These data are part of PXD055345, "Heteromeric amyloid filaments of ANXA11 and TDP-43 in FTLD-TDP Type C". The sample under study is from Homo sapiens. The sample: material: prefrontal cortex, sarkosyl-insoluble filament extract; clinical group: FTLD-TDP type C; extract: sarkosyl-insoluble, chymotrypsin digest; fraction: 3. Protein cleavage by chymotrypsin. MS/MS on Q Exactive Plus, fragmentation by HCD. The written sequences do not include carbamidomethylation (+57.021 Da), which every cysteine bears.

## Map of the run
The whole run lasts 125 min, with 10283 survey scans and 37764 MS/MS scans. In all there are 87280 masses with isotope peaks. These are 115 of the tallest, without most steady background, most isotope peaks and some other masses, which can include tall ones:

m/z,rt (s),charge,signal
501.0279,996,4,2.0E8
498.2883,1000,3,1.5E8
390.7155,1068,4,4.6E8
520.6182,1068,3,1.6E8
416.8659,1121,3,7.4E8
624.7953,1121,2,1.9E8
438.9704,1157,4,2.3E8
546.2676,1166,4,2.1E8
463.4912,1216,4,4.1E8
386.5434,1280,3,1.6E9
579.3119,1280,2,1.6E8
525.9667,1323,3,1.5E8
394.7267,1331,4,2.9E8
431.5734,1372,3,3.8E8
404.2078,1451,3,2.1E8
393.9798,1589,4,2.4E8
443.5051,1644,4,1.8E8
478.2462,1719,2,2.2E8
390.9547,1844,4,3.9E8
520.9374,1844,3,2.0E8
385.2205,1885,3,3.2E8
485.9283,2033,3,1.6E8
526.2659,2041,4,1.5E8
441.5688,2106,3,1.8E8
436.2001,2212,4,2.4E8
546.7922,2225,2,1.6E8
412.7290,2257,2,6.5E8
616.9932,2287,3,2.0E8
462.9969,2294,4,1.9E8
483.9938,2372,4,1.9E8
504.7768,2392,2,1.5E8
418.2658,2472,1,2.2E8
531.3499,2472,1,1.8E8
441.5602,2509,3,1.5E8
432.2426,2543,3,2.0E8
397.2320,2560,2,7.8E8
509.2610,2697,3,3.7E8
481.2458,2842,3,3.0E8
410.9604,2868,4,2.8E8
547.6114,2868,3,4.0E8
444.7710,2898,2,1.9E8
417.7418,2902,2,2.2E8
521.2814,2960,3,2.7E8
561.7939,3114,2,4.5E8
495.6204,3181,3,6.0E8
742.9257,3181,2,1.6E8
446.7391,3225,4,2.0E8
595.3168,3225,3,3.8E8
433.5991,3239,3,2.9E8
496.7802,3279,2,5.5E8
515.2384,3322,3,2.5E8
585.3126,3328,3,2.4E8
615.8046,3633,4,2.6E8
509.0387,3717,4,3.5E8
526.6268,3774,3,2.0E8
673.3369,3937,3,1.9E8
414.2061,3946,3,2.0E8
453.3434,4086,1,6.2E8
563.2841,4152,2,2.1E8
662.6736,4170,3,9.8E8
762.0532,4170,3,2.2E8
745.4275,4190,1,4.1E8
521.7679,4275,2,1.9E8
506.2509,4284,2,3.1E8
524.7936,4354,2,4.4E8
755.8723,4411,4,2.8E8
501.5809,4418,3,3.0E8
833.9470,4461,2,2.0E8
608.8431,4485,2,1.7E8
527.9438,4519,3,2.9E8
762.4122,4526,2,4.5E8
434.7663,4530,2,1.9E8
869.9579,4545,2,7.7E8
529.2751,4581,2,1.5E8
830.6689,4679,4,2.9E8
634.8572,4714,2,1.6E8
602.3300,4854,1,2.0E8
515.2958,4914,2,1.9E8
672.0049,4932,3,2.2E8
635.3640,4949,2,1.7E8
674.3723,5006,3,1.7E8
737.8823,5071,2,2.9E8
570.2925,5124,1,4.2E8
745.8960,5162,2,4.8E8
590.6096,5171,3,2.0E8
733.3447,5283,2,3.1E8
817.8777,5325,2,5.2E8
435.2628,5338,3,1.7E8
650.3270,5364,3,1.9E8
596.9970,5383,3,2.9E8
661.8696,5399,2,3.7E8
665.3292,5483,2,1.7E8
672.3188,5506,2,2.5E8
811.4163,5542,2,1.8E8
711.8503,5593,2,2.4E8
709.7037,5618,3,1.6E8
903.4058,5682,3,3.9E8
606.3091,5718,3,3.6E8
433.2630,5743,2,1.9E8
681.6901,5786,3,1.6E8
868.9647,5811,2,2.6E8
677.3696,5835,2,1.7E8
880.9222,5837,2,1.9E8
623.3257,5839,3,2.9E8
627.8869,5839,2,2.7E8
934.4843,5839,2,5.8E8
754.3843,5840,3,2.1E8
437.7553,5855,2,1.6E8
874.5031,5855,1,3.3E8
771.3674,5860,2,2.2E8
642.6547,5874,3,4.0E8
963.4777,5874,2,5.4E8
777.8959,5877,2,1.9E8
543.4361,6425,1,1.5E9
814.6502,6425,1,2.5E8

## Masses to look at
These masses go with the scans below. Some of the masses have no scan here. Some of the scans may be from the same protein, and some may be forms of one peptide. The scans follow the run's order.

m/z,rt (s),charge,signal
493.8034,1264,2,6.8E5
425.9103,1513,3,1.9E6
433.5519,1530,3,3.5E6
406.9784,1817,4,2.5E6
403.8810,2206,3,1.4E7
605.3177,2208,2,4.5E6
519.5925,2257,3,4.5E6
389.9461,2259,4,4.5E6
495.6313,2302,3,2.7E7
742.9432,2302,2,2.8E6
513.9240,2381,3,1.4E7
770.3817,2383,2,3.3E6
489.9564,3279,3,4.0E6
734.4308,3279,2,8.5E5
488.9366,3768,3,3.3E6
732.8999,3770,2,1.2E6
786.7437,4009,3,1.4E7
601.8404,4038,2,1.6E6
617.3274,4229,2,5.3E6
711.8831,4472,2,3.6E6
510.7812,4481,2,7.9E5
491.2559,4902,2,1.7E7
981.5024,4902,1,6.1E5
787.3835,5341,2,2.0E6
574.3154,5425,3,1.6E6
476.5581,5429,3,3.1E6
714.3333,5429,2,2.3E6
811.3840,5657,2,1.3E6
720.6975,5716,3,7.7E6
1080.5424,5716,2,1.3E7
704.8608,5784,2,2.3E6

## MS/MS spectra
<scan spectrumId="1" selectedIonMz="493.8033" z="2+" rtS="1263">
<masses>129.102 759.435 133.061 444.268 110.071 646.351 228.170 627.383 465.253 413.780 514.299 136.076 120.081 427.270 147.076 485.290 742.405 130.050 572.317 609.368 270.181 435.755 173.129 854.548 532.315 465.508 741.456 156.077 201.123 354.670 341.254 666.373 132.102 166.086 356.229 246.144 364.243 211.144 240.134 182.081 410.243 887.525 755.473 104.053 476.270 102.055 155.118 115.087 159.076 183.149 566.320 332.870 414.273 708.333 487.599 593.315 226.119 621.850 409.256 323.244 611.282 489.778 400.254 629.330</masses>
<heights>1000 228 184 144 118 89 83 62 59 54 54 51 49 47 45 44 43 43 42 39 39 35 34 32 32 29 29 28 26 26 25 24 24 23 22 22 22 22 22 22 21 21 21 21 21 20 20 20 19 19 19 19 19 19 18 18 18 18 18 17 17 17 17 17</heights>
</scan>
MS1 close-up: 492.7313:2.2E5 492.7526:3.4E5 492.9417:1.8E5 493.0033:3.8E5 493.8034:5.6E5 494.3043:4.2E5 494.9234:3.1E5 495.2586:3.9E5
Assigned peaks: 133.061 is y1 | 211.144 is b2-NH3 | 228.170 is b2 | 246.144 is y2 | 323.244 is b3-H2O | 341.254 is b3 | 356.229 is int(KLN) | 400.254 is int(KASI) | 435.755 is y8-NH3²⁺ | 444.268 is y8²⁺ | 485.290 is p-NH3²⁺ | 514.299 is y5-H2O | 629.330 is y6-NH3 | 646.351 is y6 | 741.456 is b7 | 742.405 is y7-NH3 | 759.435 is y7 | 854.548 is b8 | 887.525 is y8
ID: VKLNKASIN
ID confidence: very high

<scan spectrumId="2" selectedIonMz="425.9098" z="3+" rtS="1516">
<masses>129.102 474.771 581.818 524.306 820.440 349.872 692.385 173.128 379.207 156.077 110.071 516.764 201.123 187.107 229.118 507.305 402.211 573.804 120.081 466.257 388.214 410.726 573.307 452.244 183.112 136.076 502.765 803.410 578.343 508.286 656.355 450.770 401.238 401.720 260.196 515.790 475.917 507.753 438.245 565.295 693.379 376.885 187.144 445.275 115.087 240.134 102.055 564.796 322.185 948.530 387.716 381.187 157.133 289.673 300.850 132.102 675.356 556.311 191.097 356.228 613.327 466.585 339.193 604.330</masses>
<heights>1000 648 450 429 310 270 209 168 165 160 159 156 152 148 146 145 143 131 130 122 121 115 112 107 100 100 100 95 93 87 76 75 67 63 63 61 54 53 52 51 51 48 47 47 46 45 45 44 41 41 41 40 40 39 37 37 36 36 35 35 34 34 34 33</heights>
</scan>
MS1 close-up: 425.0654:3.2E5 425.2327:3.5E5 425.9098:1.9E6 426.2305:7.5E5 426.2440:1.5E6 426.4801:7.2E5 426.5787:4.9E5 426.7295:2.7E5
Assigned peaks: 120.081 is imm(F) | 201.123 is a2 | 229.118 is b2 | 289.673 is y5²⁺ | 322.185 is y2 | 349.872 is y9³⁺ | 356.228 is int(VKQ) | 379.207 is y3 | 388.214 is y10³⁺ | 402.211 is y7-NH3²⁺ | 410.726 is y7²⁺ | 466.257 is y8-NH3²⁺ | 474.771 is y8²⁺ | 507.305 is y4 | 515.790 is y9-NH3²⁺ | 524.306 is y9²⁺ | 573.307 is y10-NH3²⁺ | 573.804 is y10-NH3²⁺+i | 578.343 is y5 | 581.818 is y10²⁺ | 675.356 is y6-NH3 | 692.385 is y6 | 803.410 is y7-NH3 | 820.440 is y7 | 948.530 is y8
ID: LDVKQNAKGRF
ID confidence: very high

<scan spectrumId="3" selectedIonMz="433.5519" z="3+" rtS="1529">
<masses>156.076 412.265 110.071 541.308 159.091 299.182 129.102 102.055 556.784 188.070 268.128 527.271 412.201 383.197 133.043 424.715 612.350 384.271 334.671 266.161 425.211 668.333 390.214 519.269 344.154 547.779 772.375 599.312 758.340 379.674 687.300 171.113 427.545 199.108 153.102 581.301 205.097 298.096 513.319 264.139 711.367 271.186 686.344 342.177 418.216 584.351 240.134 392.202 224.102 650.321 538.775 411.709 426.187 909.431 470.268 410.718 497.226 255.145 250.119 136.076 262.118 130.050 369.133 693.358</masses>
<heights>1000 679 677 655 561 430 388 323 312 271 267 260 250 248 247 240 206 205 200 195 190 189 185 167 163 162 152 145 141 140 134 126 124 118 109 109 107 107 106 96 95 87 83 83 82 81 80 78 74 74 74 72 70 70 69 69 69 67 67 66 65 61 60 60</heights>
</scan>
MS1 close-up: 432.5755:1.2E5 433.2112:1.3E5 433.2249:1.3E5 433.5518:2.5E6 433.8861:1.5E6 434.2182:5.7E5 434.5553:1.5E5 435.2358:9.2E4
Assigned peaks: 102.055 is imm(E) | 110.071 is imm(H) | 133.043 is imm(C(cam)) | 159.091 is imm(W) | 205.097 is y1 | 262.118 is y2 | 264.139 is y4²⁺ | 266.161 is int(HK) | 271.186 is a3 | 298.096 is int(CH) | 299.182 is b3 | 344.154 is y5²⁺ | 369.133 is int(ACH) | 379.674 is y6²⁺ | 384.271 is a4 | 390.214 is y3 | 412.265 is b4 | 427.545 is p-H2O³⁺ | 497.226 is int(ACHK) | 519.269 is b9²⁺ | 527.271 is y4 | 538.775 is b10-H2O²⁺ | 541.308 is b5 | 547.779 is b10²⁺ | 584.351 is a6 | 612.350 is b6 | 687.300 is y5 | 758.340 is y6 | 772.375 is b7 | 909.431 is b8
ID: RAALEACHKGW
ID confidence: very high

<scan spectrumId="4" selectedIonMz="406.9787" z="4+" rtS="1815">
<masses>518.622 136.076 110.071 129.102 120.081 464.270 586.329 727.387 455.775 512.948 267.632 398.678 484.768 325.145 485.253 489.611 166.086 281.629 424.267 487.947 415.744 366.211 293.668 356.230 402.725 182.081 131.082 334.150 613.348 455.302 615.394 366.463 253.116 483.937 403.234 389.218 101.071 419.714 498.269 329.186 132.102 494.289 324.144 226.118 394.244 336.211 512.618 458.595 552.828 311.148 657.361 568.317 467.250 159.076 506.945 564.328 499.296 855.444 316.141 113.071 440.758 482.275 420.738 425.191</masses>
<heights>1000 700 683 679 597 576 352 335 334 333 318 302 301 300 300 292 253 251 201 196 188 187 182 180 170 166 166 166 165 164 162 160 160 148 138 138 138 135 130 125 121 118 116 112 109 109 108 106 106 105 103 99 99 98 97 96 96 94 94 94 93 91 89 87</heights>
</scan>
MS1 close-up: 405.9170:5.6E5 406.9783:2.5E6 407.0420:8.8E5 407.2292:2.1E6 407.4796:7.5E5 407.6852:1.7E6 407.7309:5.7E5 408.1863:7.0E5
Assigned peaks: 101.071 is imm(Q) | 120.081 is imm(F) | 131.082 is a2 | 136.076 is imm(Y) | 159.076 is b2 | 182.081 is y1 | 329.186 is b6²⁺ | 389.218 is y12⁴⁺ | 402.725 is p-NH3⁴⁺ | 419.714 is y6-NH3²⁺ | 484.768 is y7²⁺ | 485.253 is y3 | 489.611 is y11³⁺ | 498.269 is b9-NH3²⁺ | 499.296 is int(KRVD) | 518.622 is y12³⁺ | 613.348 is y4 | 657.361 is b6 | 727.387 is y5 | 855.444 is y6
ID: ASKRVDIQNKRFY
ID confidence: very high

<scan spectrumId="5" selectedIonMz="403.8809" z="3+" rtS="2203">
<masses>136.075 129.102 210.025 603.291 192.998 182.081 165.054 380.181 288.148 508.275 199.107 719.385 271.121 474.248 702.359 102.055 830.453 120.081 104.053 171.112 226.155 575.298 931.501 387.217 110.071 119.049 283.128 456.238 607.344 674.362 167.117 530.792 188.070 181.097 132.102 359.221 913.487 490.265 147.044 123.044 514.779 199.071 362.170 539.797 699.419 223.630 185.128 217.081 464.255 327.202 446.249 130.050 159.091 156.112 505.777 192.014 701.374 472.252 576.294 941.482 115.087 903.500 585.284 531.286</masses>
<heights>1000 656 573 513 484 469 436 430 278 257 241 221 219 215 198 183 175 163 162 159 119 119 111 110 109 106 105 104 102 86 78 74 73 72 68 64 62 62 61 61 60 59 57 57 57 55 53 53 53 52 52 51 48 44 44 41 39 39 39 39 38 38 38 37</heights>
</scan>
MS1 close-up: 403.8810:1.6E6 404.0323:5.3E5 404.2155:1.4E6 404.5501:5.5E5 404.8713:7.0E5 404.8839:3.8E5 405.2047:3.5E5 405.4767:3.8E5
Assigned peaks: 102.055 is imm(E) | 104.053 is imm(M) | 136.075 is imm(Y) | 171.112 is int(PT-CO) | 181.097 is int(PT-H2O) | 182.081 is y1 | 199.071 is int(SE-H2O) | 199.107 is int(PT) | 217.081 is int(SE) | 226.155 is int(KP) | 271.121 is b2-NH3 | 283.128 is y2 | 288.148 is b2 | 327.202 is int(KPT) | 359.221 is a3 | 362.170 is y3-H2O | 380.181 is y3 | 387.217 is b3 | 456.238 is b4-H2O | 464.255 is b8²⁺ | 472.252 is int(RVSE) | 474.248 is b4 | 490.265 is y4-H2O | 505.777 is b9-H2O²⁺ | 508.275 is y4 | 514.779 is b9²⁺ | 530.792 is y9-H2O²⁺ | 531.286 is y9-NH3²⁺ | 539.797 is y9²⁺ | 575.298 is a5 | 585.284 is b5-H2O | 603.291 is b5 | 607.344 is y5 | 674.362 is a6 | 702.359 is b6 | 830.453 is b7
ID: MRVSEVKPTY
ID confidence: very high

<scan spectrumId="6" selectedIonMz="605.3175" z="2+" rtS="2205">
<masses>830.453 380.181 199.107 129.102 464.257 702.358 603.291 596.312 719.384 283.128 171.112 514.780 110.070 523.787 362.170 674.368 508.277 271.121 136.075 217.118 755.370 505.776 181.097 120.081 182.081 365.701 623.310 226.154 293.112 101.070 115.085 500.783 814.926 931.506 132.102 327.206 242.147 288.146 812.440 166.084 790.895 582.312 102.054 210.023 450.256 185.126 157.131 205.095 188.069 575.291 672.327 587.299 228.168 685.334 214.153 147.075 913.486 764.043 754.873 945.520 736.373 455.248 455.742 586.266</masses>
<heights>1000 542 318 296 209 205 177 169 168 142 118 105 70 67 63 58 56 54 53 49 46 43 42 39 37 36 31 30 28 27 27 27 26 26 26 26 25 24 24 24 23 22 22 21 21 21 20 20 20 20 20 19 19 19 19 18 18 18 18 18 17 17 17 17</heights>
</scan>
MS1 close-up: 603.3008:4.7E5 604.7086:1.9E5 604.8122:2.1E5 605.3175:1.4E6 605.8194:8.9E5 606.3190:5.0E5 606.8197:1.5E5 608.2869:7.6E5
Same neutral mass as scan 5, in a different charge state and at about the same time. The peaks in common include scan 5's b6, b7, b8²⁺, b9²⁺, y1, y2, y3 and y4.
Assigned peaks: 102.054 is imm(E) | 136.075 is imm(Y) | 171.112 is int(PT-CO) | 181.097 is int(PT-H2O) | 182.081 is y1 | 199.107 is int(PT) | 226.154 is int(KP) | 228.168 is int(VK) | 271.121 is b2-NH3 | 283.128 is y2 | 288.146 is b2 | 362.170 is y3-H2O | 380.181 is y3 | 455.248 is b8-H2O²⁺ | 455.742 is b8-NH3²⁺ | 464.257 is b8²⁺ | 505.776 is b9-H2O²⁺ | 508.277 is y4 | 514.780 is b9²⁺ | 586.266 is b5-NH3 | 596.312 is p-H2O²⁺ | 603.291 is b5 | 674.368 is a6 | 685.334 is b6-NH3 | 702.358 is b6 | 812.440 is b7-H2O | 830.453 is b7
ID: MRVSEVKPTY
ID confidence: very high

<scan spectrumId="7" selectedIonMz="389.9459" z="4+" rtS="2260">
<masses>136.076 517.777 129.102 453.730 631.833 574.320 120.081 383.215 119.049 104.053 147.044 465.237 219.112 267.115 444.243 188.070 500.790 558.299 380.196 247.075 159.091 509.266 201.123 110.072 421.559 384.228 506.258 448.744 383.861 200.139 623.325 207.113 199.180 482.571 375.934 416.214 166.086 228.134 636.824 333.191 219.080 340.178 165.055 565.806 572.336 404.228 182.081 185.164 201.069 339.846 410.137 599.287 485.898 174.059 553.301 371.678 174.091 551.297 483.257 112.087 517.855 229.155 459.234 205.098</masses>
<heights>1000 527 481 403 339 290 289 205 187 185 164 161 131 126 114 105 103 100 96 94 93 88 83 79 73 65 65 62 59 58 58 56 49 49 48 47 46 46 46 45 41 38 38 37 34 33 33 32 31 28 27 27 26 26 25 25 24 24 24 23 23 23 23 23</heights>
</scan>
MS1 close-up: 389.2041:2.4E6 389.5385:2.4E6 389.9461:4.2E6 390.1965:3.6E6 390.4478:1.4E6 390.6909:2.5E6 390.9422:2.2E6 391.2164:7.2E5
Assigned peaks: 104.053 is imm(M) | 112.087 is imm(R-NH3) | 120.081 is imm(F) | 136.076 is imm(Y) | 166.086 is y1 | 219.080 is int(MD-CO) | 247.075 is int(MD) | 267.115 is a2 | 383.215 is y9³⁺ | 410.137 is b3 | 421.559 is y10³⁺ | 453.730 is y7²⁺ | 465.237 is y11³⁺ | 509.266 is y8-NH3²⁺ | 517.777 is y8²⁺ | 565.806 is y9-NH3²⁺ | 574.320 is y9²⁺ | 623.325 is y10-NH3²⁺ | 631.833 is y10²⁺
ID: YMDLKENQRGRF
ID confidence: very high

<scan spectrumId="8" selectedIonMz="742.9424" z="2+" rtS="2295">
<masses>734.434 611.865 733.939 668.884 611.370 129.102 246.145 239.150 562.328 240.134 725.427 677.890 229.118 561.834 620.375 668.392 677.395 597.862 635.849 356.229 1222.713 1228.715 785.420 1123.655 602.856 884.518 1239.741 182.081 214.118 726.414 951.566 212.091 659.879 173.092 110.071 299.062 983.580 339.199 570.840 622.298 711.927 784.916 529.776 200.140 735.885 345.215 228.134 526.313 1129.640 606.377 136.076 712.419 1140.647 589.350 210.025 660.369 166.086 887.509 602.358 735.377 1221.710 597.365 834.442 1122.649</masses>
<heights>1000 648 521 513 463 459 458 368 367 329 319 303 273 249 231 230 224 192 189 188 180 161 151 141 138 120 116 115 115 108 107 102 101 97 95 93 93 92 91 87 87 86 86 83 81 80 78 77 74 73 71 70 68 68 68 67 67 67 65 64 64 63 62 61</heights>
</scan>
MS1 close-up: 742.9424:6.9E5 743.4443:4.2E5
Assigned peaks: 173.092 is int(TA) | 214.118 is int(VN) | 228.134 is y2-H2O | 229.118 is y2-NH3 | 239.150 is b2-H2O | 240.134 is b2-NH3 | 246.145 is y2 | 339.199 is b3-NH3 | 345.215 is y3 | 356.229 is b3 | 526.313 is b9-H2O²⁺ | 561.834 is b10-H2O²⁺ | 562.328 is b10-NH3²⁺ | 570.840 is b10²⁺ | 611.370 is b11-H2O²⁺ | 611.865 is b11-NH3²⁺ | 620.375 is b11²⁺ | 668.392 is b12-H2O²⁺ | 668.884 is b12-NH3²⁺ | 677.395 is b12²⁺ | 733.939 is p-H2O²⁺ | 734.434 is p-NH3²⁺ | 951.566 is b8-NH3 | 1123.655 is b10-NH3 | 1222.713 is b11-NH3 | 1228.715 is y11 | 1239.741 is b11
ID: QKVNKKLETAVNL
ID confidence: very high

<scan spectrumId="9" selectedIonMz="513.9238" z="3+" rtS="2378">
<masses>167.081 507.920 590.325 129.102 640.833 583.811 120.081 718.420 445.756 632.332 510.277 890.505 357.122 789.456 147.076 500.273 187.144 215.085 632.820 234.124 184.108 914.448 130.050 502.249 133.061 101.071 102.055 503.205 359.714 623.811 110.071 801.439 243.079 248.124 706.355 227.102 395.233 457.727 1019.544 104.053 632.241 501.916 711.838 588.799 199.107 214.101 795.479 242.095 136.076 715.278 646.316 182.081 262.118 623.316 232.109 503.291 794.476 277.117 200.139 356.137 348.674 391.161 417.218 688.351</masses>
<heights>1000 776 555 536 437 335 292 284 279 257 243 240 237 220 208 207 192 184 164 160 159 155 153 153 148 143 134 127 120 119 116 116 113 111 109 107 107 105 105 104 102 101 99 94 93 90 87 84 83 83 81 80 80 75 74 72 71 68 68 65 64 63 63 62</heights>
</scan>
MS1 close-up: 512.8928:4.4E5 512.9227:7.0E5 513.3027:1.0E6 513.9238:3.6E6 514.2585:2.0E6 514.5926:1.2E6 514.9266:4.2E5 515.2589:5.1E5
Assigned peaks: 101.071 is a1 | 102.055 is imm(E) | 104.053 is imm(M) | 120.081 is imm(F) | 130.050 is y1-NH3 | 147.076 is y1 | 200.139 is int(AK) | 232.109 is a2 | 234.124 is int(NF-CO) | 242.095 is b2-H2O | 243.079 is b2-NH3 | 248.124 is y2 | 262.118 is int(NF) | 277.117 is int(FE) | 356.137 is b3-H2O | 357.122 is b3-NH3 | 359.714 is y6²⁺ | 391.161 is int(NFE) | 395.233 is y7²⁺ | 445.756 is y8²⁺ | 503.205 is b4-H2O | 503.291 is y4 | 507.920 is p-H2O³⁺ | 510.277 is y9²⁺ | 583.811 is y10²⁺ | 590.325 is y5 | 640.833 is y11²⁺ | 706.355 is y12²⁺ | 718.420 is y6 | 789.456 is y7 | 890.505 is y8 | 1019.544 is y9
ID: QMNFETAKSRVTQ
ID confidence: very high

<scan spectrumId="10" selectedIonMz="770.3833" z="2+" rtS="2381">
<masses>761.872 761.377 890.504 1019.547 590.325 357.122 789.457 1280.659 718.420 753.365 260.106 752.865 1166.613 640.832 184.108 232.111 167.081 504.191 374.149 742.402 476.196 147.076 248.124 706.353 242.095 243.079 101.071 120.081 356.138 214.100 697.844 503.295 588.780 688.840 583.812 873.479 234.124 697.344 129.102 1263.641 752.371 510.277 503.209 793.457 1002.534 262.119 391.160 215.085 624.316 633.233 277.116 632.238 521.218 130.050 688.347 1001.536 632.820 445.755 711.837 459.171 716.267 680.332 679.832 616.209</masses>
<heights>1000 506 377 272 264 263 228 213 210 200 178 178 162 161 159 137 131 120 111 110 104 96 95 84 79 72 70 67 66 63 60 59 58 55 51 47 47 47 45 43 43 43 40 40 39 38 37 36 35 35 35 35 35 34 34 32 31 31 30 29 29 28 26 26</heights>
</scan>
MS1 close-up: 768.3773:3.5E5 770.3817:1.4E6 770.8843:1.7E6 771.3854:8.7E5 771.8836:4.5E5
The same neutral mass as scan 9, at another charge and at about the same time. Shared peaks include that scan's y7, y8, y8²⁺, y9, y9²⁺, y10²⁺, y11²⁺ and y12²⁺.
Assigned peaks: 101.071 is a1 | 120.081 is imm(F) | 130.050 is y1-NH3 | 147.076 is y1 | 232.111 is a2 | 234.124 is int(NF-CO) | 242.095 is b2-H2O | 243.079 is b2-NH3 | 248.124 is y2 | 260.106 is b2 | 262.119 is int(NF) | 277.116 is int(FE) | 356.138 is b3-H2O | 357.122 is b3-NH3 | 374.149 is b3 | 391.160 is int(NFE) | 445.755 is y8²⁺ | 503.209 is b4-H2O | 503.295 is y4 | 504.191 is b4-NH3 | 510.277 is y9²⁺ | 521.218 is b4 | 583.812 is y10²⁺ | 588.780 is b10-NH3²⁺ | 590.325 is y5 | 633.233 is b5-NH3 | 640.832 is y11²⁺ | 688.347 is b12-H2O²⁺ | 688.840 is b12-NH3²⁺ | 697.344 is b12²⁺ | 697.844 is y12-NH3²⁺ | 706.353 is y12²⁺ | 718.420 is y6 | 761.377 is p-H2O²⁺ | 761.872 is p-NH3²⁺ | 789.457 is y7 | 873.479 is y8-NH3 | 890.504 is y8 | 1001.536 is y9-H2O | 1002.534 is y9-H2O+i | 1019.547 is y9 | 1166.613 is y10 | 1263.641 is y11-NH3 | 1280.659 is y11
ID: QMNFETAKSRVTQ
ID confidence: very high

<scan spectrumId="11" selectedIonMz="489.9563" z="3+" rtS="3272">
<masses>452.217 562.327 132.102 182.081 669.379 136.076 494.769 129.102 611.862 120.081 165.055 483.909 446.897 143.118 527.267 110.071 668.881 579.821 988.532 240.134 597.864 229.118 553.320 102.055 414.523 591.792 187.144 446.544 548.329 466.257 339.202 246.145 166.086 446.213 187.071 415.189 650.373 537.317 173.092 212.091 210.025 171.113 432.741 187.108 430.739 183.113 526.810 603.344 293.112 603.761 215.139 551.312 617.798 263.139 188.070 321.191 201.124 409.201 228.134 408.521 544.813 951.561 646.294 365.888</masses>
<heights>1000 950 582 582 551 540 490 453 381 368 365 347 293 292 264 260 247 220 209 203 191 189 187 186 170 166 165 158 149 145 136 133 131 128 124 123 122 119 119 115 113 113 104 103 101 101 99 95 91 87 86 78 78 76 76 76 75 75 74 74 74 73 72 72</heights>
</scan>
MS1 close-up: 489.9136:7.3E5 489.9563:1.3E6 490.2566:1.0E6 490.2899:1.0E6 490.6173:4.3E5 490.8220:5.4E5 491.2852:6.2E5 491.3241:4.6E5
Against scan 8, this peptide measures about 17.02 Da lighter. Shared peaks include that scan's y2. Shifted by that mass, divided by the ion's charge: scan 8's b3 to 339.202, b10²⁺ to 562.327, b11²⁺ to 611.862, b12²⁺ to 668.881.
Assigned peaks: 102.055 is imm(E) | 132.102 is y1 | 228.134 is y2-H2O | 229.118 is y2-NH3 | 240.134 is b2 | 246.145 is y2 | 321.191 is b3-H2O | 339.202 is b3 | 526.810 is b9²⁺ | 553.320 is b10-H2O²⁺ | 562.327 is b10²⁺ | 603.344 is b11-NH3²⁺ | 611.862 is b11²⁺ | 668.881 is b12²⁺ | 951.561 is b8
ID: [Gln->pyro-Glu]-QKVNKKLETAVNL
ID confidence: very high

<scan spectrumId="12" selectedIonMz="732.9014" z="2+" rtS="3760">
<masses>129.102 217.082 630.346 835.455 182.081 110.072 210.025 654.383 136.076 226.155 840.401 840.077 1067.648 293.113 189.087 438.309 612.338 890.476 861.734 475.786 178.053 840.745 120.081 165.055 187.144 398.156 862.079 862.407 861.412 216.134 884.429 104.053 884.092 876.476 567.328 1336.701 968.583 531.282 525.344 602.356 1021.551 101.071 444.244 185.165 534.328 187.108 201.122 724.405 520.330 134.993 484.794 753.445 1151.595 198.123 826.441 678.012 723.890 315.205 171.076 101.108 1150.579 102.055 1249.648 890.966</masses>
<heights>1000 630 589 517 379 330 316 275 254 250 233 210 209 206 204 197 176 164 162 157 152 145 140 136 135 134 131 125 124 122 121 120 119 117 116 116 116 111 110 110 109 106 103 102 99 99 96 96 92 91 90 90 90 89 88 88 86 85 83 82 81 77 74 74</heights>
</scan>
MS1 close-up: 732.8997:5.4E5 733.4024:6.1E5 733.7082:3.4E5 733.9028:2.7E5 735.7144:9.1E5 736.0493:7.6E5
Assigned peaks: 101.108 is a1 | 102.055 is imm(E) | 136.076 is imm(Y) | 182.081 is y1 | 198.123 is b2-H2O | 216.134 is b2 | 293.113 is y2-H2O | 315.205 is b3 | 398.156 is y3 | 438.309 is int(VPKL) | 444.244 is b4 | 475.786 is b9-H2O²⁺ | 484.794 is b9²⁺ | 525.344 is int(PKLVS) | 531.282 is b5 | 534.328 is b10²⁺ | 612.338 is b6-H2O | 630.346 is b6 | 654.383 is int(PKLVSE) | 723.890 is p-H2O²⁺ | 835.455 is y7 | 968.583 is b9 | 1021.551 is y9 | 1067.648 is b10 | 1336.701 is y12
ID: KSVESVPKLVSEY
ID confidence: very high

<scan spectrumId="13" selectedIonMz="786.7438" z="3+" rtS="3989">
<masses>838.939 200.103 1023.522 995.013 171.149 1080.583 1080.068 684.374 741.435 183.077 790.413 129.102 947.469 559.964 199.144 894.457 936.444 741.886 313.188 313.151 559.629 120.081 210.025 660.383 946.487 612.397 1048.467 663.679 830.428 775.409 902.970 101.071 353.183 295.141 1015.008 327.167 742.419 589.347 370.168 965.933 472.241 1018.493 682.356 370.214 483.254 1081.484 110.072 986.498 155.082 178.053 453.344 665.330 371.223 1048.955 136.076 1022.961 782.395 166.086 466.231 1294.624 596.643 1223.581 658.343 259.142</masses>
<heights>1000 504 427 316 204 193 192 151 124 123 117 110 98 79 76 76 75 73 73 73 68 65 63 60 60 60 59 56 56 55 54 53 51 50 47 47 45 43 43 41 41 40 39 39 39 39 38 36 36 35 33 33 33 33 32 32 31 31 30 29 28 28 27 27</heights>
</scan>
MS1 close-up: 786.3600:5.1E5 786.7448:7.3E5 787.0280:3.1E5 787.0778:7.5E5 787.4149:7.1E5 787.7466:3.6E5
Assigned peaks: 101.071 is imm(Q) | 155.082 is int(GP) | 183.077 is b2-NH3 | 200.103 is b2 | 295.141 is int(PSQ-H2O) | 313.151 is int(PSQ) | 313.188 is b3 | 353.183 is b4-NH3 | 370.214 is b4 | 371.223 is y6²⁺ | 612.397 is y5 | 665.330 is b7-NH3 | 682.356 is b7 | 684.374 is y12²⁺ | 741.435 is y6 | 741.886 is y13²⁺ | 790.413 is y14²⁺ | 830.428 is y15-NH3²⁺ | 838.939 is y15²⁺ | 894.457 is y16-NH3²⁺ | 902.970 is y16²⁺ | 946.487 is y17²⁺ | 986.498 is y18-NH3²⁺ | 995.013 is y18²⁺ | 1015.008 is y19-NH3²⁺ | 1023.522 is y19²⁺ | 1080.068 is y20²⁺
ID: AQLGPSQPPDLAQAQDEPRRAL
ID confidence: very high

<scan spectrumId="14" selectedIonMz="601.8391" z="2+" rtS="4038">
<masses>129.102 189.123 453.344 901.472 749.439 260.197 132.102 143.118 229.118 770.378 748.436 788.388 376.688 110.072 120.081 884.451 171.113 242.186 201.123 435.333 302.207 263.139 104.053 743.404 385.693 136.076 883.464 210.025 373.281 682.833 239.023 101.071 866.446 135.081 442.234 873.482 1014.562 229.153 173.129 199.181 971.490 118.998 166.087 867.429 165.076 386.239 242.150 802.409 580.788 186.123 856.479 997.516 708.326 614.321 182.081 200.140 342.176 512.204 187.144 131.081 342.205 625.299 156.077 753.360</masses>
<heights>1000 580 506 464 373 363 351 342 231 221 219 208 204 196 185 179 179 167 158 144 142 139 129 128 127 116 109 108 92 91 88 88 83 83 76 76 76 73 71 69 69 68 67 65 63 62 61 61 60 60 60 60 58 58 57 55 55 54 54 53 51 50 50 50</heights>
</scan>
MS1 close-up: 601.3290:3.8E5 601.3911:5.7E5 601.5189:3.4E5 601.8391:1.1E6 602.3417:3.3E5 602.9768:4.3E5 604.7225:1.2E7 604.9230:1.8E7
Assigned peaks: 131.081 is a2 | 132.102 is y1 | 171.113 is y2-H2O | 189.123 is y2 | 302.207 is y3 | 342.176 is b7-H2O²⁺ | 385.693 is b8-H2O²⁺ | 386.239 is b4 | 442.234 is b9-H2O²⁺ | 614.321 is b6 | 770.378 is b8-H2O | 788.388 is b8 | 873.482 is a9 | 883.464 is b9-H2O | 884.451 is b9-NH3 | 901.472 is b9 | 1014.562 is b10
ID: SAKVNNSSLIGL
ID confidence: very high

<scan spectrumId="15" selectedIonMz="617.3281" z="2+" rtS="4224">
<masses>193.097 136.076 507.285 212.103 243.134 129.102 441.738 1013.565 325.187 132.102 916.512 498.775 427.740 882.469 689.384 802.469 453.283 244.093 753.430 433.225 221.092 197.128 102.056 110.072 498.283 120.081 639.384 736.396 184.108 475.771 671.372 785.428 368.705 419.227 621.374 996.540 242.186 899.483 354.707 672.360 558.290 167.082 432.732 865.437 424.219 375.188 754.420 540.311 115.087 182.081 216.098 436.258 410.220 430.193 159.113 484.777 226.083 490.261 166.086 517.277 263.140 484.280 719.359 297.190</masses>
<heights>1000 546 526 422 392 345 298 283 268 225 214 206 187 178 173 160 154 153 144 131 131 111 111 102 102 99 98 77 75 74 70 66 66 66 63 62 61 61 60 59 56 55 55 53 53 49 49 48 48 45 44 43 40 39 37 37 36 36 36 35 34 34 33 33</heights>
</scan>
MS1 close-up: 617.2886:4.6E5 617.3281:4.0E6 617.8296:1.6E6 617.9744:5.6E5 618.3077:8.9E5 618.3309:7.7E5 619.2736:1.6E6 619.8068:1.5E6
Assigned peaks: 102.056 is imm(E) | 132.102 is y1 | 136.076 is imm(Y) | 184.108 is int(PN-CO) | 193.097 is a2 | 212.103 is int(PN) | 216.098 is int(NE-CO) | 221.092 is b2 | 226.083 is int(NE-H2O) | 242.186 is int(LK) | 243.134 is y2-H2O | 244.093 is int(NE) | 325.187 is int(PNL) | 375.188 is y3 | 430.193 is int(SVNE) | 453.283 is int(PNLK) | 498.283 is y9-H2O²⁺ | 498.775 is y9-NH3²⁺ | 507.285 is y9²⁺ | 540.311 is int(PNLKS) | 639.384 is int(PNLKSV) | 671.372 is y6-H2O | 672.360 is y6-NH3 | 689.384 is y6 | 802.469 is y7 | 899.483 is y8-NH3 | 916.512 is y8 | 996.540 is y9-NH3 | 1013.565 is y9
ID: GYPNLKSVNEL
ID confidence: very high

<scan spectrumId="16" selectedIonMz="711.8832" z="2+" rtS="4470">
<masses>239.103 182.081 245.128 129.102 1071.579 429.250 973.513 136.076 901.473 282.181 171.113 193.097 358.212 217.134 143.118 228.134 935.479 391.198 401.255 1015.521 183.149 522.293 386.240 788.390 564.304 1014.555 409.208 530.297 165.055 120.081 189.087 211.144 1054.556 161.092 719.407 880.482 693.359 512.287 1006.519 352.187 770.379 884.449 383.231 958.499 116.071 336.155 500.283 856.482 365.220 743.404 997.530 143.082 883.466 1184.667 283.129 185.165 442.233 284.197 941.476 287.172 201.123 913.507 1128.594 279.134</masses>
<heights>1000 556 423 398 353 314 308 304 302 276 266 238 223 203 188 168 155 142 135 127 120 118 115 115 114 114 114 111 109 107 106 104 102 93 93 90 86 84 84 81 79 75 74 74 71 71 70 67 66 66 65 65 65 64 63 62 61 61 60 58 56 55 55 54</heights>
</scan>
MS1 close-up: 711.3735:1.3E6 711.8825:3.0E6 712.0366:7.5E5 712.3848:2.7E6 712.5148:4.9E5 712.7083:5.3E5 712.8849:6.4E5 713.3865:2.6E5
Relative to scan 14, this peptide measures about 220.09 Da heavier. The peaks in common include scan 14's b4, b8, b9 and b10. Shifted by that mass: that scan's y1 to 352.187 (y3 here), y2 to 409.208 (y4 here), y3 to 522.293 (y5 here).
Assigned peaks: 136.076 is imm(Y) | 182.081 is y1 | 228.134 is int(GLG) | 239.103 is y2 | 284.197 is int(LIG) | 287.172 is b3 | 352.187 is y3 | 386.240 is b4 | 391.198 is y4-H2O | 409.208 is y4 | 442.233 is b9-H2O²⁺ | 500.283 is b5 | 522.293 is y5 | 770.379 is b8-H2O | 788.390 is b8 | 883.466 is b9-H2O | 884.449 is b9-NH3 | 901.473 is b9 | 997.530 is b10-NH3 | 1014.555 is b10 | 1054.556 is b11-NH3 | 1071.579 is b11 | 1184.667 is b12
ID: SAKVNNSSLIGLGY
ID confidence: very high

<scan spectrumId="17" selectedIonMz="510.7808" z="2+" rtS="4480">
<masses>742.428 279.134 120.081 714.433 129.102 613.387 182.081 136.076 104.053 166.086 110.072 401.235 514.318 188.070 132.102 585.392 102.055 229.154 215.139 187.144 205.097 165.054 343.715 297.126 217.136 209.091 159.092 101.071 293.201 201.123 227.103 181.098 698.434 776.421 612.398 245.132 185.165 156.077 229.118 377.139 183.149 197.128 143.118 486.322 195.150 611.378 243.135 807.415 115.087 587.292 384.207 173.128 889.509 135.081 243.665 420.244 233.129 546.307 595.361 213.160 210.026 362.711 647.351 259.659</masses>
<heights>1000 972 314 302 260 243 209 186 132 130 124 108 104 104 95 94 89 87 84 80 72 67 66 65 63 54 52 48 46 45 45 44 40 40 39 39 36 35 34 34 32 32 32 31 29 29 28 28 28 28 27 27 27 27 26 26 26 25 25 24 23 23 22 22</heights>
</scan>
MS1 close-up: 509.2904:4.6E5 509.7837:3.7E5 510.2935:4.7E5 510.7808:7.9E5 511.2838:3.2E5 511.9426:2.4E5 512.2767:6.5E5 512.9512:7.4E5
Assigned peaks: 102.055 is imm(E) | 104.053 is imm(M) | 136.076 is imm(Y) | 182.081 is y1 | 185.165 is int(IV-CO) | 201.123 is int(VE-CO) | 209.091 is int(EP-H2O) | 213.160 is int(IV) | 217.136 is a2 | 227.103 is int(EP) | 229.118 is int(VE) | 245.132 is b2 | 279.134 is y2 | 362.711 is b6-H2O²⁺ | 384.207 is b3-NH3 | 401.235 is b3 | 420.244 is b7²⁺ | 486.322 is a4 | 514.318 is b4 | 585.392 is a5 | 613.387 is b5 | 714.433 is a6 | 742.428 is b6 | 776.421 is y6 | 889.509 is y7
ID: MLRIVEPY
ID confidence: very high

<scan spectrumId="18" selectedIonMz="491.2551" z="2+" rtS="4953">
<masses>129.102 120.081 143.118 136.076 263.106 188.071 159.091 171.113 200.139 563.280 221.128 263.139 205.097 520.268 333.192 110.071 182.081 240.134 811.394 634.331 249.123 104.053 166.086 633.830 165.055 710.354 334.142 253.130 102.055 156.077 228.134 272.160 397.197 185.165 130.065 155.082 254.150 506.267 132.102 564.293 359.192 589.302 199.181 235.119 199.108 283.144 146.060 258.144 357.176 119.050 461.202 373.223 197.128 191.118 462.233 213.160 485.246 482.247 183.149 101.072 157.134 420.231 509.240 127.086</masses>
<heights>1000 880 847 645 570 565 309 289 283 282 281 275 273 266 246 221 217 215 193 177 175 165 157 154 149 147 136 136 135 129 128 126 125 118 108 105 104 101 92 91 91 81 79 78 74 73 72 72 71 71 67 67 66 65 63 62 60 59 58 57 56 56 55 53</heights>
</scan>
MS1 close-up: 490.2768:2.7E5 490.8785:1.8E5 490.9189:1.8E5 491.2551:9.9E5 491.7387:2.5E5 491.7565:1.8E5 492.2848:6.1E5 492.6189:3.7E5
Assigned peaks: 102.055 is imm(E) | 120.081 is imm(F) | 143.118 is a2 | 159.091 is imm(W) | 171.113 is b2 | 205.097 is y1 | 254.150 is b3-H2O | 272.160 is b3 | 333.192 is y2 | 359.192 is int(TEK) | 397.197 is y6-H2O²⁺ | 462.233 is y3 | 482.247 is p-H2O²⁺ | 520.268 is b5 | 563.280 is y4 | 710.354 is y5 | 811.394 is y6
ID: GLTFTEKW
ID confidence: very high

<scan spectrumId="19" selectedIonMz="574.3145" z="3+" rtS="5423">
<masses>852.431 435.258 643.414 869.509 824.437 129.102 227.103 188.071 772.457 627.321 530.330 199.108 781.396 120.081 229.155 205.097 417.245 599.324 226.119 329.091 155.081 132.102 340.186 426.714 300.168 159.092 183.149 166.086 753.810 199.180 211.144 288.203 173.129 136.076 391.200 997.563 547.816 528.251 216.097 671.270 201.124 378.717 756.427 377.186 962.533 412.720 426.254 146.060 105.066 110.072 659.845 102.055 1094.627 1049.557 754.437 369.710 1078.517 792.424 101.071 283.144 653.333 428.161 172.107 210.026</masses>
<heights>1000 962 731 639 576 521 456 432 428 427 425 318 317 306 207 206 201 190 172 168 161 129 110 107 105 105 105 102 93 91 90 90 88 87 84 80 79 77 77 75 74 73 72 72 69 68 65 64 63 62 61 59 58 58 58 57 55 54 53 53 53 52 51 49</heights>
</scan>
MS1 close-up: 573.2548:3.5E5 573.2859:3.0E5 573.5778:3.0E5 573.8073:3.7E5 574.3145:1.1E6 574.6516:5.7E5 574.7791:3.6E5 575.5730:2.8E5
Assigned peaks: 102.055 is imm(E) | 132.102 is y1 | 155.081 is int(PG) | 199.108 is int(PE-CO) | 226.119 is int(PGA) | 227.103 is int(PE) | 288.203 is y2 | 340.186 is int(PEL) | 391.200 is b8²⁺ | 417.245 is y3 | 426.254 is y7-H2O²⁺ | 435.258 is y7²⁺ | 528.251 is b5 | 530.330 is y4 | 547.816 is y10²⁺ | 599.324 is a6 | 627.321 is b6 | 643.414 is y5 | 772.457 is y6 | 781.396 is b8 | 824.437 is a9 | 852.431 is b9 | 869.509 is y7 | 997.563 is y9 | 1094.627 is y10
ID: NGERAVPGAPELLERL
ID confidence: very high

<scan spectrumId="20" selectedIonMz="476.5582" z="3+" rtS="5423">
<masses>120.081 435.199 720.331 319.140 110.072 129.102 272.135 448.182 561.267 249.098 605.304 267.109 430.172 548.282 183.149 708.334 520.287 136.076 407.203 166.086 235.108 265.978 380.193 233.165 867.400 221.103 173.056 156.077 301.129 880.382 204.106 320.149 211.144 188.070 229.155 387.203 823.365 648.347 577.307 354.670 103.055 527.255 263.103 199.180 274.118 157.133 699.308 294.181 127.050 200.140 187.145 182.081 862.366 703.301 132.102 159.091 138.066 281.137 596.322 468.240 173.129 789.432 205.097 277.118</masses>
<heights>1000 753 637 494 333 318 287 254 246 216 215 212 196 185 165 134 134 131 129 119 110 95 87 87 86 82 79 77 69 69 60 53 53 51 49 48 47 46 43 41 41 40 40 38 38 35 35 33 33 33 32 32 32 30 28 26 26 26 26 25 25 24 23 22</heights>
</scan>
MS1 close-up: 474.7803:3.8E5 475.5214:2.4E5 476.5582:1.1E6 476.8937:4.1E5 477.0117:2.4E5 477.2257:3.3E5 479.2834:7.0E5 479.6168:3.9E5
Assigned peaks: 110.072 is imm(H) | 120.081 is imm(F) | 136.076 is imm(Y) | 173.056 is int(GD) | 182.081 is y1 | 235.108 is int(DF-CO) | 249.098 is int(EH-H2O) | 263.103 is int(DF) | 267.109 is int(EH) | 272.135 is b2 | 281.137 is y4²⁺ | 301.129 is y2-H2O | 319.140 is y2 | 354.670 is y5²⁺ | 380.193 is int(IEH) | 407.203 is a3 | 430.172 is y3-H2O | 435.199 is b3 | 448.182 is y3 | 520.287 is a4 | 548.282 is b4 | 561.267 is y4 | 577.307 is a5 | 605.304 is b5 | 703.301 is b6-NH3 | 708.334 is y5 | 720.331 is b6 | 823.365 is y6 | 862.366 is y7-H2O | 867.400 is b7 | 880.382 is y7
ID: RDYLGDFIEHY
ID confidence: very high

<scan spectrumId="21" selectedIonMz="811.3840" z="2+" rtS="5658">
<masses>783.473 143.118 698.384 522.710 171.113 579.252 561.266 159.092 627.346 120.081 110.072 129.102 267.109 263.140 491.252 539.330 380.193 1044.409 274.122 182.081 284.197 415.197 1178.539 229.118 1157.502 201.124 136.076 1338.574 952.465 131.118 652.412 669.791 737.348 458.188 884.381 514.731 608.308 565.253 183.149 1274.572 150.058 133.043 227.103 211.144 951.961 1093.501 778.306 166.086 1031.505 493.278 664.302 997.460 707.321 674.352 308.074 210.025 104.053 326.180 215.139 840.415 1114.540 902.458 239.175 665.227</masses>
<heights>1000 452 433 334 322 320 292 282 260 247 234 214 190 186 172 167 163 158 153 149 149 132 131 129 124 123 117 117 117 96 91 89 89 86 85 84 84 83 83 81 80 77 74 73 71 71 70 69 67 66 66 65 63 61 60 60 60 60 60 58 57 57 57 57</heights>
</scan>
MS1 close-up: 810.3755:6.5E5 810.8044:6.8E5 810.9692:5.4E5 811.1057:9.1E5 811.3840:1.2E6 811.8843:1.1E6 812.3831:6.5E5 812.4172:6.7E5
Assigned peaks: 104.053 is imm(M) | 110.072 is imm(H) | 133.043 is imm(C(cam)) | 136.076 is imm(Y) | 143.118 is a2 | 171.113 is b2 | 182.081 is y1 | 284.197 is b3 | 380.193 is int(IHE) | 493.278 is int(LIHE) | 561.266 is y4 | 664.302 is b11²⁺ | 669.791 is y10²⁺ | 674.352 is y5 | 902.458 is y7 | 1031.505 is y8 | 1114.540 is y9-CH4SO | 1178.539 is y9 | 1274.572 is y10-CH4SO | 1338.574 is y10
ID: GIICM[Oxidation]EDLIHEIY
ID confidence: very high

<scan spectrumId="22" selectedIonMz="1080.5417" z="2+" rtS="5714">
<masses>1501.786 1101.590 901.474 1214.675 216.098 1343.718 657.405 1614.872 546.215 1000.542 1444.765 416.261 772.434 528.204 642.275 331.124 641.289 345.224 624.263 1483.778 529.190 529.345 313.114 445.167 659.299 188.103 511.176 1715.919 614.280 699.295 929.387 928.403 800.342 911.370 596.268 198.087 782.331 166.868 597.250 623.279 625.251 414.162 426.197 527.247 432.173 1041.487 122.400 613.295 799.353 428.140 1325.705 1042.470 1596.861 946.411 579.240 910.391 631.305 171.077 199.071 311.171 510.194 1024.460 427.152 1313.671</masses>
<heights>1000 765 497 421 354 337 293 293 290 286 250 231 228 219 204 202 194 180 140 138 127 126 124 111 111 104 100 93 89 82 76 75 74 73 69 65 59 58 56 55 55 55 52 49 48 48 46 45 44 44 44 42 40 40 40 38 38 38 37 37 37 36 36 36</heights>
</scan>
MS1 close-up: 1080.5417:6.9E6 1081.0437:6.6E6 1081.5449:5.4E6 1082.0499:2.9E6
Assigned peaks: 188.103 is a2 | 198.087 is b2-H2O | 199.071 is b2-NH3 | 216.098 is b2 | 313.114 is b3-H2O | 331.124 is b3 | 345.224 is y3 | 416.261 is y4 | 428.140 is b4-NH3 | 432.173 is int(TDNT) | 445.167 is b4 | 528.204 is b5-H2O | 529.190 is b5-NH3 | 529.345 is y5 | 546.215 is b5 | 631.305 is a6 | 641.289 is b6-H2O | 642.275 is b6-NH3 | 657.405 is y6 | 659.299 is b6 | 699.295 is b7-NH3 | 772.434 is y7 | 799.353 is b8-H2O | 800.342 is b8-NH3 | 901.474 is y8 | 928.403 is b9-H2O | 929.387 is b9-NH3 | 946.411 is b9 | 1000.542 is y9 | 1041.487 is b10-H2O | 1042.470 is b10-NH3 | 1101.590 is y10 | 1214.675 is y11 | 1325.705 is y12-H2O | 1343.718 is y12 | 1444.765 is y13 | 1483.778 is y14-H2O | 1501.786 is y14 | 1596.861 is y15-H2O | 1614.872 is y15 | 1715.919 is y16
ID: NTDNTLGTEITVEDQLARGL
ID confidence: very high

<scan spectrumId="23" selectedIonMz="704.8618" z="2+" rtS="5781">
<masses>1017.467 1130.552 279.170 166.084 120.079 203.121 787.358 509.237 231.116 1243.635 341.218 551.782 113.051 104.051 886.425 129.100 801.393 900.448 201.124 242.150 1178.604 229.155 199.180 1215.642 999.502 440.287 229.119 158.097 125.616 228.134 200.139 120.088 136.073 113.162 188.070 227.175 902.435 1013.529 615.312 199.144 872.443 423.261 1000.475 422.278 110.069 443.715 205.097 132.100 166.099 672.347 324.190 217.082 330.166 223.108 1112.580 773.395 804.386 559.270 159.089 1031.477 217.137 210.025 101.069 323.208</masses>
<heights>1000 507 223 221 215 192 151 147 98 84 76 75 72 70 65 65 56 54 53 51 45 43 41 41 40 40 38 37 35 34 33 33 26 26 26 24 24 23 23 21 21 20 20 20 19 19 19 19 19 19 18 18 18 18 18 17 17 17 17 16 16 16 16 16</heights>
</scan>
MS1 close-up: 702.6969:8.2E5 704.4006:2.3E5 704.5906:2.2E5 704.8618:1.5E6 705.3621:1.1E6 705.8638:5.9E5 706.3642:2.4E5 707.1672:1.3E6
Assigned peaks: 104.051 is imm(M) | 120.079 is imm(F) | 166.084 is y1 | 199.180 is int(IL-CO) | 201.124 is int(DI-CO) | 203.121 is a2 | 217.082 is int(TD) | 227.175 is int(IL) | 229.119 is int(DI) | 231.116 is b2 | 279.170 is y2 | 330.166 is int(TDI) | 509.237 is b9²⁺ | 559.270 is b5 | 672.347 is b6 | 773.395 is a7 | 801.393 is b7 | 902.435 is b8 | 1017.467 is b9 | 1130.552 is b10 | 1178.604 is y10 | 1215.642 is a11 | 1243.635 is b11
ID: MVGDRLETDILF
ID confidence: very high

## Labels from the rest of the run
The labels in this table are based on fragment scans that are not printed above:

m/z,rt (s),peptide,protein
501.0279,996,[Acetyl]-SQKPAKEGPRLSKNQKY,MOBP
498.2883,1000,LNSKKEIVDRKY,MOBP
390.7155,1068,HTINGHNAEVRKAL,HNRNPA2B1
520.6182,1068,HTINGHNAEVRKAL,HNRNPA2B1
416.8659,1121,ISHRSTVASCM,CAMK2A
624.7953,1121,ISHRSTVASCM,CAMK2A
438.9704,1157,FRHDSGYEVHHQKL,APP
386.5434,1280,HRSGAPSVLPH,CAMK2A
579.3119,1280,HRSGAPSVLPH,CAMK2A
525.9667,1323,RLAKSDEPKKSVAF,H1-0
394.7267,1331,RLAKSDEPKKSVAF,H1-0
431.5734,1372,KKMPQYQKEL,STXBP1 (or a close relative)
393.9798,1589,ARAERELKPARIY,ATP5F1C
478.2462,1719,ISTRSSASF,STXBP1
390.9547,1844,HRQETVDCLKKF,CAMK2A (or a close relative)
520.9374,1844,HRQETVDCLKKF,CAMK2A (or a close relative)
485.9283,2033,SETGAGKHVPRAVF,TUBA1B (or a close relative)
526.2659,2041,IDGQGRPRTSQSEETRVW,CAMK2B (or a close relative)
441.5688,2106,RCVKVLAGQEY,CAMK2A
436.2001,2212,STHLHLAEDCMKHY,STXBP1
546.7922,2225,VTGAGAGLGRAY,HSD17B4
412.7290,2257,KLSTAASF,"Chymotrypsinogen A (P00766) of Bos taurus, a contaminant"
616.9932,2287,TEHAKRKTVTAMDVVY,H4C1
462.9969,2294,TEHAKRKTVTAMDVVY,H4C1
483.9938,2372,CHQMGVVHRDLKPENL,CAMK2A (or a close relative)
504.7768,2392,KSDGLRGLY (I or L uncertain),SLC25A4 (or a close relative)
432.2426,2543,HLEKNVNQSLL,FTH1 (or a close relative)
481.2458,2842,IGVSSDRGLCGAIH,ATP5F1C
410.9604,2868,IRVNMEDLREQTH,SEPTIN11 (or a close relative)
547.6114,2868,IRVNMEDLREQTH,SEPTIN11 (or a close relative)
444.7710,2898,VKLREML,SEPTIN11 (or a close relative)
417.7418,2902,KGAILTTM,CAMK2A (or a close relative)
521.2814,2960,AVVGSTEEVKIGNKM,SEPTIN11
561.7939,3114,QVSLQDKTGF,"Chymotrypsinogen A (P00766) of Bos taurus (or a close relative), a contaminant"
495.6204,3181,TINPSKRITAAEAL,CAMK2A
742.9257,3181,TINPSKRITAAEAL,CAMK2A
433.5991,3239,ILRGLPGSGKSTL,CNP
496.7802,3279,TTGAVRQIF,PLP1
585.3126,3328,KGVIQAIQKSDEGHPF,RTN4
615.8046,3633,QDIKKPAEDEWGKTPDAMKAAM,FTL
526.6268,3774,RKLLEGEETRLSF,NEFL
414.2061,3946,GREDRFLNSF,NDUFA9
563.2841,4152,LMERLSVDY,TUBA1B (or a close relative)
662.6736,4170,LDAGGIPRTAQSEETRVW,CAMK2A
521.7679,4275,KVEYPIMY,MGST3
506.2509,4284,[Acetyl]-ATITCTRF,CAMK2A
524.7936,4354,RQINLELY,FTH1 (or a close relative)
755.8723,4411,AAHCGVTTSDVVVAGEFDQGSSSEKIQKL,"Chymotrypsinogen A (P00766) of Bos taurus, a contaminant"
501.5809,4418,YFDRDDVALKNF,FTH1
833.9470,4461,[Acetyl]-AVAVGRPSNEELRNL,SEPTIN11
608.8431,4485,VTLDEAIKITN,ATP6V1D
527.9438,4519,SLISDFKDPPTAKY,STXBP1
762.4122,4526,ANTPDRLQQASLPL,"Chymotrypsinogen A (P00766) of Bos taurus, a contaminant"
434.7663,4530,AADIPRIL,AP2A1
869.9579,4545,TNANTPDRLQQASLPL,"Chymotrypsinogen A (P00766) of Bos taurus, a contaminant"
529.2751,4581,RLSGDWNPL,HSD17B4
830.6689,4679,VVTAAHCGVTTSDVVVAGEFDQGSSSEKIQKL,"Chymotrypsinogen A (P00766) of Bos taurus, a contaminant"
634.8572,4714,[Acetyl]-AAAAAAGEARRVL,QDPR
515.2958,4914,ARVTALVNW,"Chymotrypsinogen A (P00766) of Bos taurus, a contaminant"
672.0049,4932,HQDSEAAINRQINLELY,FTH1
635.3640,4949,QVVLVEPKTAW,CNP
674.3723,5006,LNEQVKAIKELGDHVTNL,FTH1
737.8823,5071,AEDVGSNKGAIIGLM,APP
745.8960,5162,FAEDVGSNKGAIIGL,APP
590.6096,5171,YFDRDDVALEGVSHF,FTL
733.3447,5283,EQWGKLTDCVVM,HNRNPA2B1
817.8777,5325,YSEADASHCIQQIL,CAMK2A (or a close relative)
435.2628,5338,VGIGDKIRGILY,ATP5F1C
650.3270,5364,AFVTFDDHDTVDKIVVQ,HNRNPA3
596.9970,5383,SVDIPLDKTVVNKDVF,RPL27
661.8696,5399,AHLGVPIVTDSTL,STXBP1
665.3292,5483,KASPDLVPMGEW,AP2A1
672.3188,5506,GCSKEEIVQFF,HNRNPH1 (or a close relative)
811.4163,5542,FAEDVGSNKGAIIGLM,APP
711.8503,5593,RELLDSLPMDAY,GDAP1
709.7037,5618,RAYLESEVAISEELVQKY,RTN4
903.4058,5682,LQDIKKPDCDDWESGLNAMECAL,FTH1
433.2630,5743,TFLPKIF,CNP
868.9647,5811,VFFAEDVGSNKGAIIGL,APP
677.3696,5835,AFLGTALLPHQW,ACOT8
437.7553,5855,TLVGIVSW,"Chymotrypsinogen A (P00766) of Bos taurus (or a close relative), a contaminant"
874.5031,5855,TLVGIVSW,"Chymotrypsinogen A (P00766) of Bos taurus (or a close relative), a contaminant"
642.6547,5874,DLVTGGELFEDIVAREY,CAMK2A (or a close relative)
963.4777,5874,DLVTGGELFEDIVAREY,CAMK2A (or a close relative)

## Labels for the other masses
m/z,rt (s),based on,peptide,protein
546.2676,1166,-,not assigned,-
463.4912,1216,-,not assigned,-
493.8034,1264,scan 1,VKLNKASIN,RPL7
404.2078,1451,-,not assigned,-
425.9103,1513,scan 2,LDVKQNAKGRF,PURA (or a close relative)
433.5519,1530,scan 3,RAALEACHKGW,ADH5
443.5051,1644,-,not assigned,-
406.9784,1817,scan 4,ASKRVDIQNKRFY,PURA
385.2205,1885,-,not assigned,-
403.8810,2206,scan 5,MRVSEVKPTY,PURA
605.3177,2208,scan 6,MRVSEVKPTY,PURA
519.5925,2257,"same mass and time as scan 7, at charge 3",YMDLKENQRGRF,PURA
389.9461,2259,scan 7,YMDLKENQRGRF,PURA
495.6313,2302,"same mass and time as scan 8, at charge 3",QKVNKKLETAVNL,VDAC1
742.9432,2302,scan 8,QKVNKKLETAVNL,VDAC1
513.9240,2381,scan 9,QMNFETAKSRVTQ,VDAC1
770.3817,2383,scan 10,QMNFETAKSRVTQ,VDAC1
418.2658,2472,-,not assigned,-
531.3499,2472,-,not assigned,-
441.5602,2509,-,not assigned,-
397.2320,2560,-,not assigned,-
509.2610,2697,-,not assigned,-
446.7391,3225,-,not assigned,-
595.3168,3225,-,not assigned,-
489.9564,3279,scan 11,[Gln->pyro-Glu]-QKVNKKLETAVNL,VDAC1
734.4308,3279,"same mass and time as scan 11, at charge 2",[Gln->pyro-Glu]-QKVNKKLETAVNL,VDAC1
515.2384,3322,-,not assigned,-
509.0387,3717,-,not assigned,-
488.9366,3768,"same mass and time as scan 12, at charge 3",KSVESVPKLVSEY,ADH5
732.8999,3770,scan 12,KSVESVPKLVSEY,ADH5
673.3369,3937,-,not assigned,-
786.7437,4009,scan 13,AQLGPSQPPDLAQAQDEPRRAL,PURA
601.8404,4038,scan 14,SAKVNNSSLIGL,VDAC1
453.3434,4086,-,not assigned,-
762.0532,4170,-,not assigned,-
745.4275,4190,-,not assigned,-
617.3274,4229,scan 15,GYPNLKSVNEL,RPL7
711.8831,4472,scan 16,SAKVNNSSLIGLGY,VDAC1
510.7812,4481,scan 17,MLRIVEPY,RPL7 (or a close relative)
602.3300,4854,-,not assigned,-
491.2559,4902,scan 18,GLTFTEKW,VDAC1 (or a close relative)
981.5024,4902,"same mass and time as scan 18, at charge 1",GLTFTEKW,VDAC1 (or a close relative)
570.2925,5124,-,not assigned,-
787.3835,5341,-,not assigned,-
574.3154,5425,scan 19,NGERAVPGAPELLERL,PDXP
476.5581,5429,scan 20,RDYLGDFIEHY,PURA
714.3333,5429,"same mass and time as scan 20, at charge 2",RDYLGDFIEHY,PURA
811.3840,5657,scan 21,GIICM[Oxidation]EDLIHEIY,RPL7
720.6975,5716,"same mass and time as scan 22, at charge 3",NTDNTLGTEITVEDQLARGL,VDAC1
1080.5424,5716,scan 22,NTDNTLGTEITVEDQLARGL,VDAC1
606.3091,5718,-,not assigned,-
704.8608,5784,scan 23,MVGDRLETDILF,PDXP (or a close relative)
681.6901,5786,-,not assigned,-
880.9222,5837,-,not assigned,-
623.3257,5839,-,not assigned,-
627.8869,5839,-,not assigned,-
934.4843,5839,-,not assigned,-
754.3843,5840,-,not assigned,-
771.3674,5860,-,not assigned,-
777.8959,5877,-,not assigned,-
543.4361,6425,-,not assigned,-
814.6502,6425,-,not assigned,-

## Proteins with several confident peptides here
- Scans 1, 15, 17 and 21: 4 peptides of Large ribosomal subunit protein uL30 (RPL7, P18124). These scans cover residues 123-139, 143-153 and 183-195 of its 248 residues. 1 of the peptides could also come from a close relative.
- Scans 2, 4, 5, 6, 7, 13 and 20: 6 peptides of Transcriptional activator protein Pur-alpha (PURA, Q00577). These scans cover residues 62-85, 111-143, 156-167 and 244-253 of its 322 residues. 1 of the peptides could also come from a close relative.
- Scans 3 and 12: 2 peptides of Alcohol dehydrogenase class-3 (ADH5, P11766). These scans cover residues 276-286 and 323-335 of its 374 residues.
- Scans 8, 9, 10, 11, 14, 16, 18 and 22: 6 peptides of Non-selective voltage-gated ion channel VDAC1 (VDAC1, P21796). These scans cover residues 68-95, 154-166, 196-208 and 234-247 of its 283 residues. 1 of the peptides could also come from a close relative.
- Scans 19 and 23: 2 peptides of Chronophin (PDXP, Q96GD0). These scans cover residues 32-47 and 235-246 of its 296 residues. 1 of the peptides could also come from a close relative.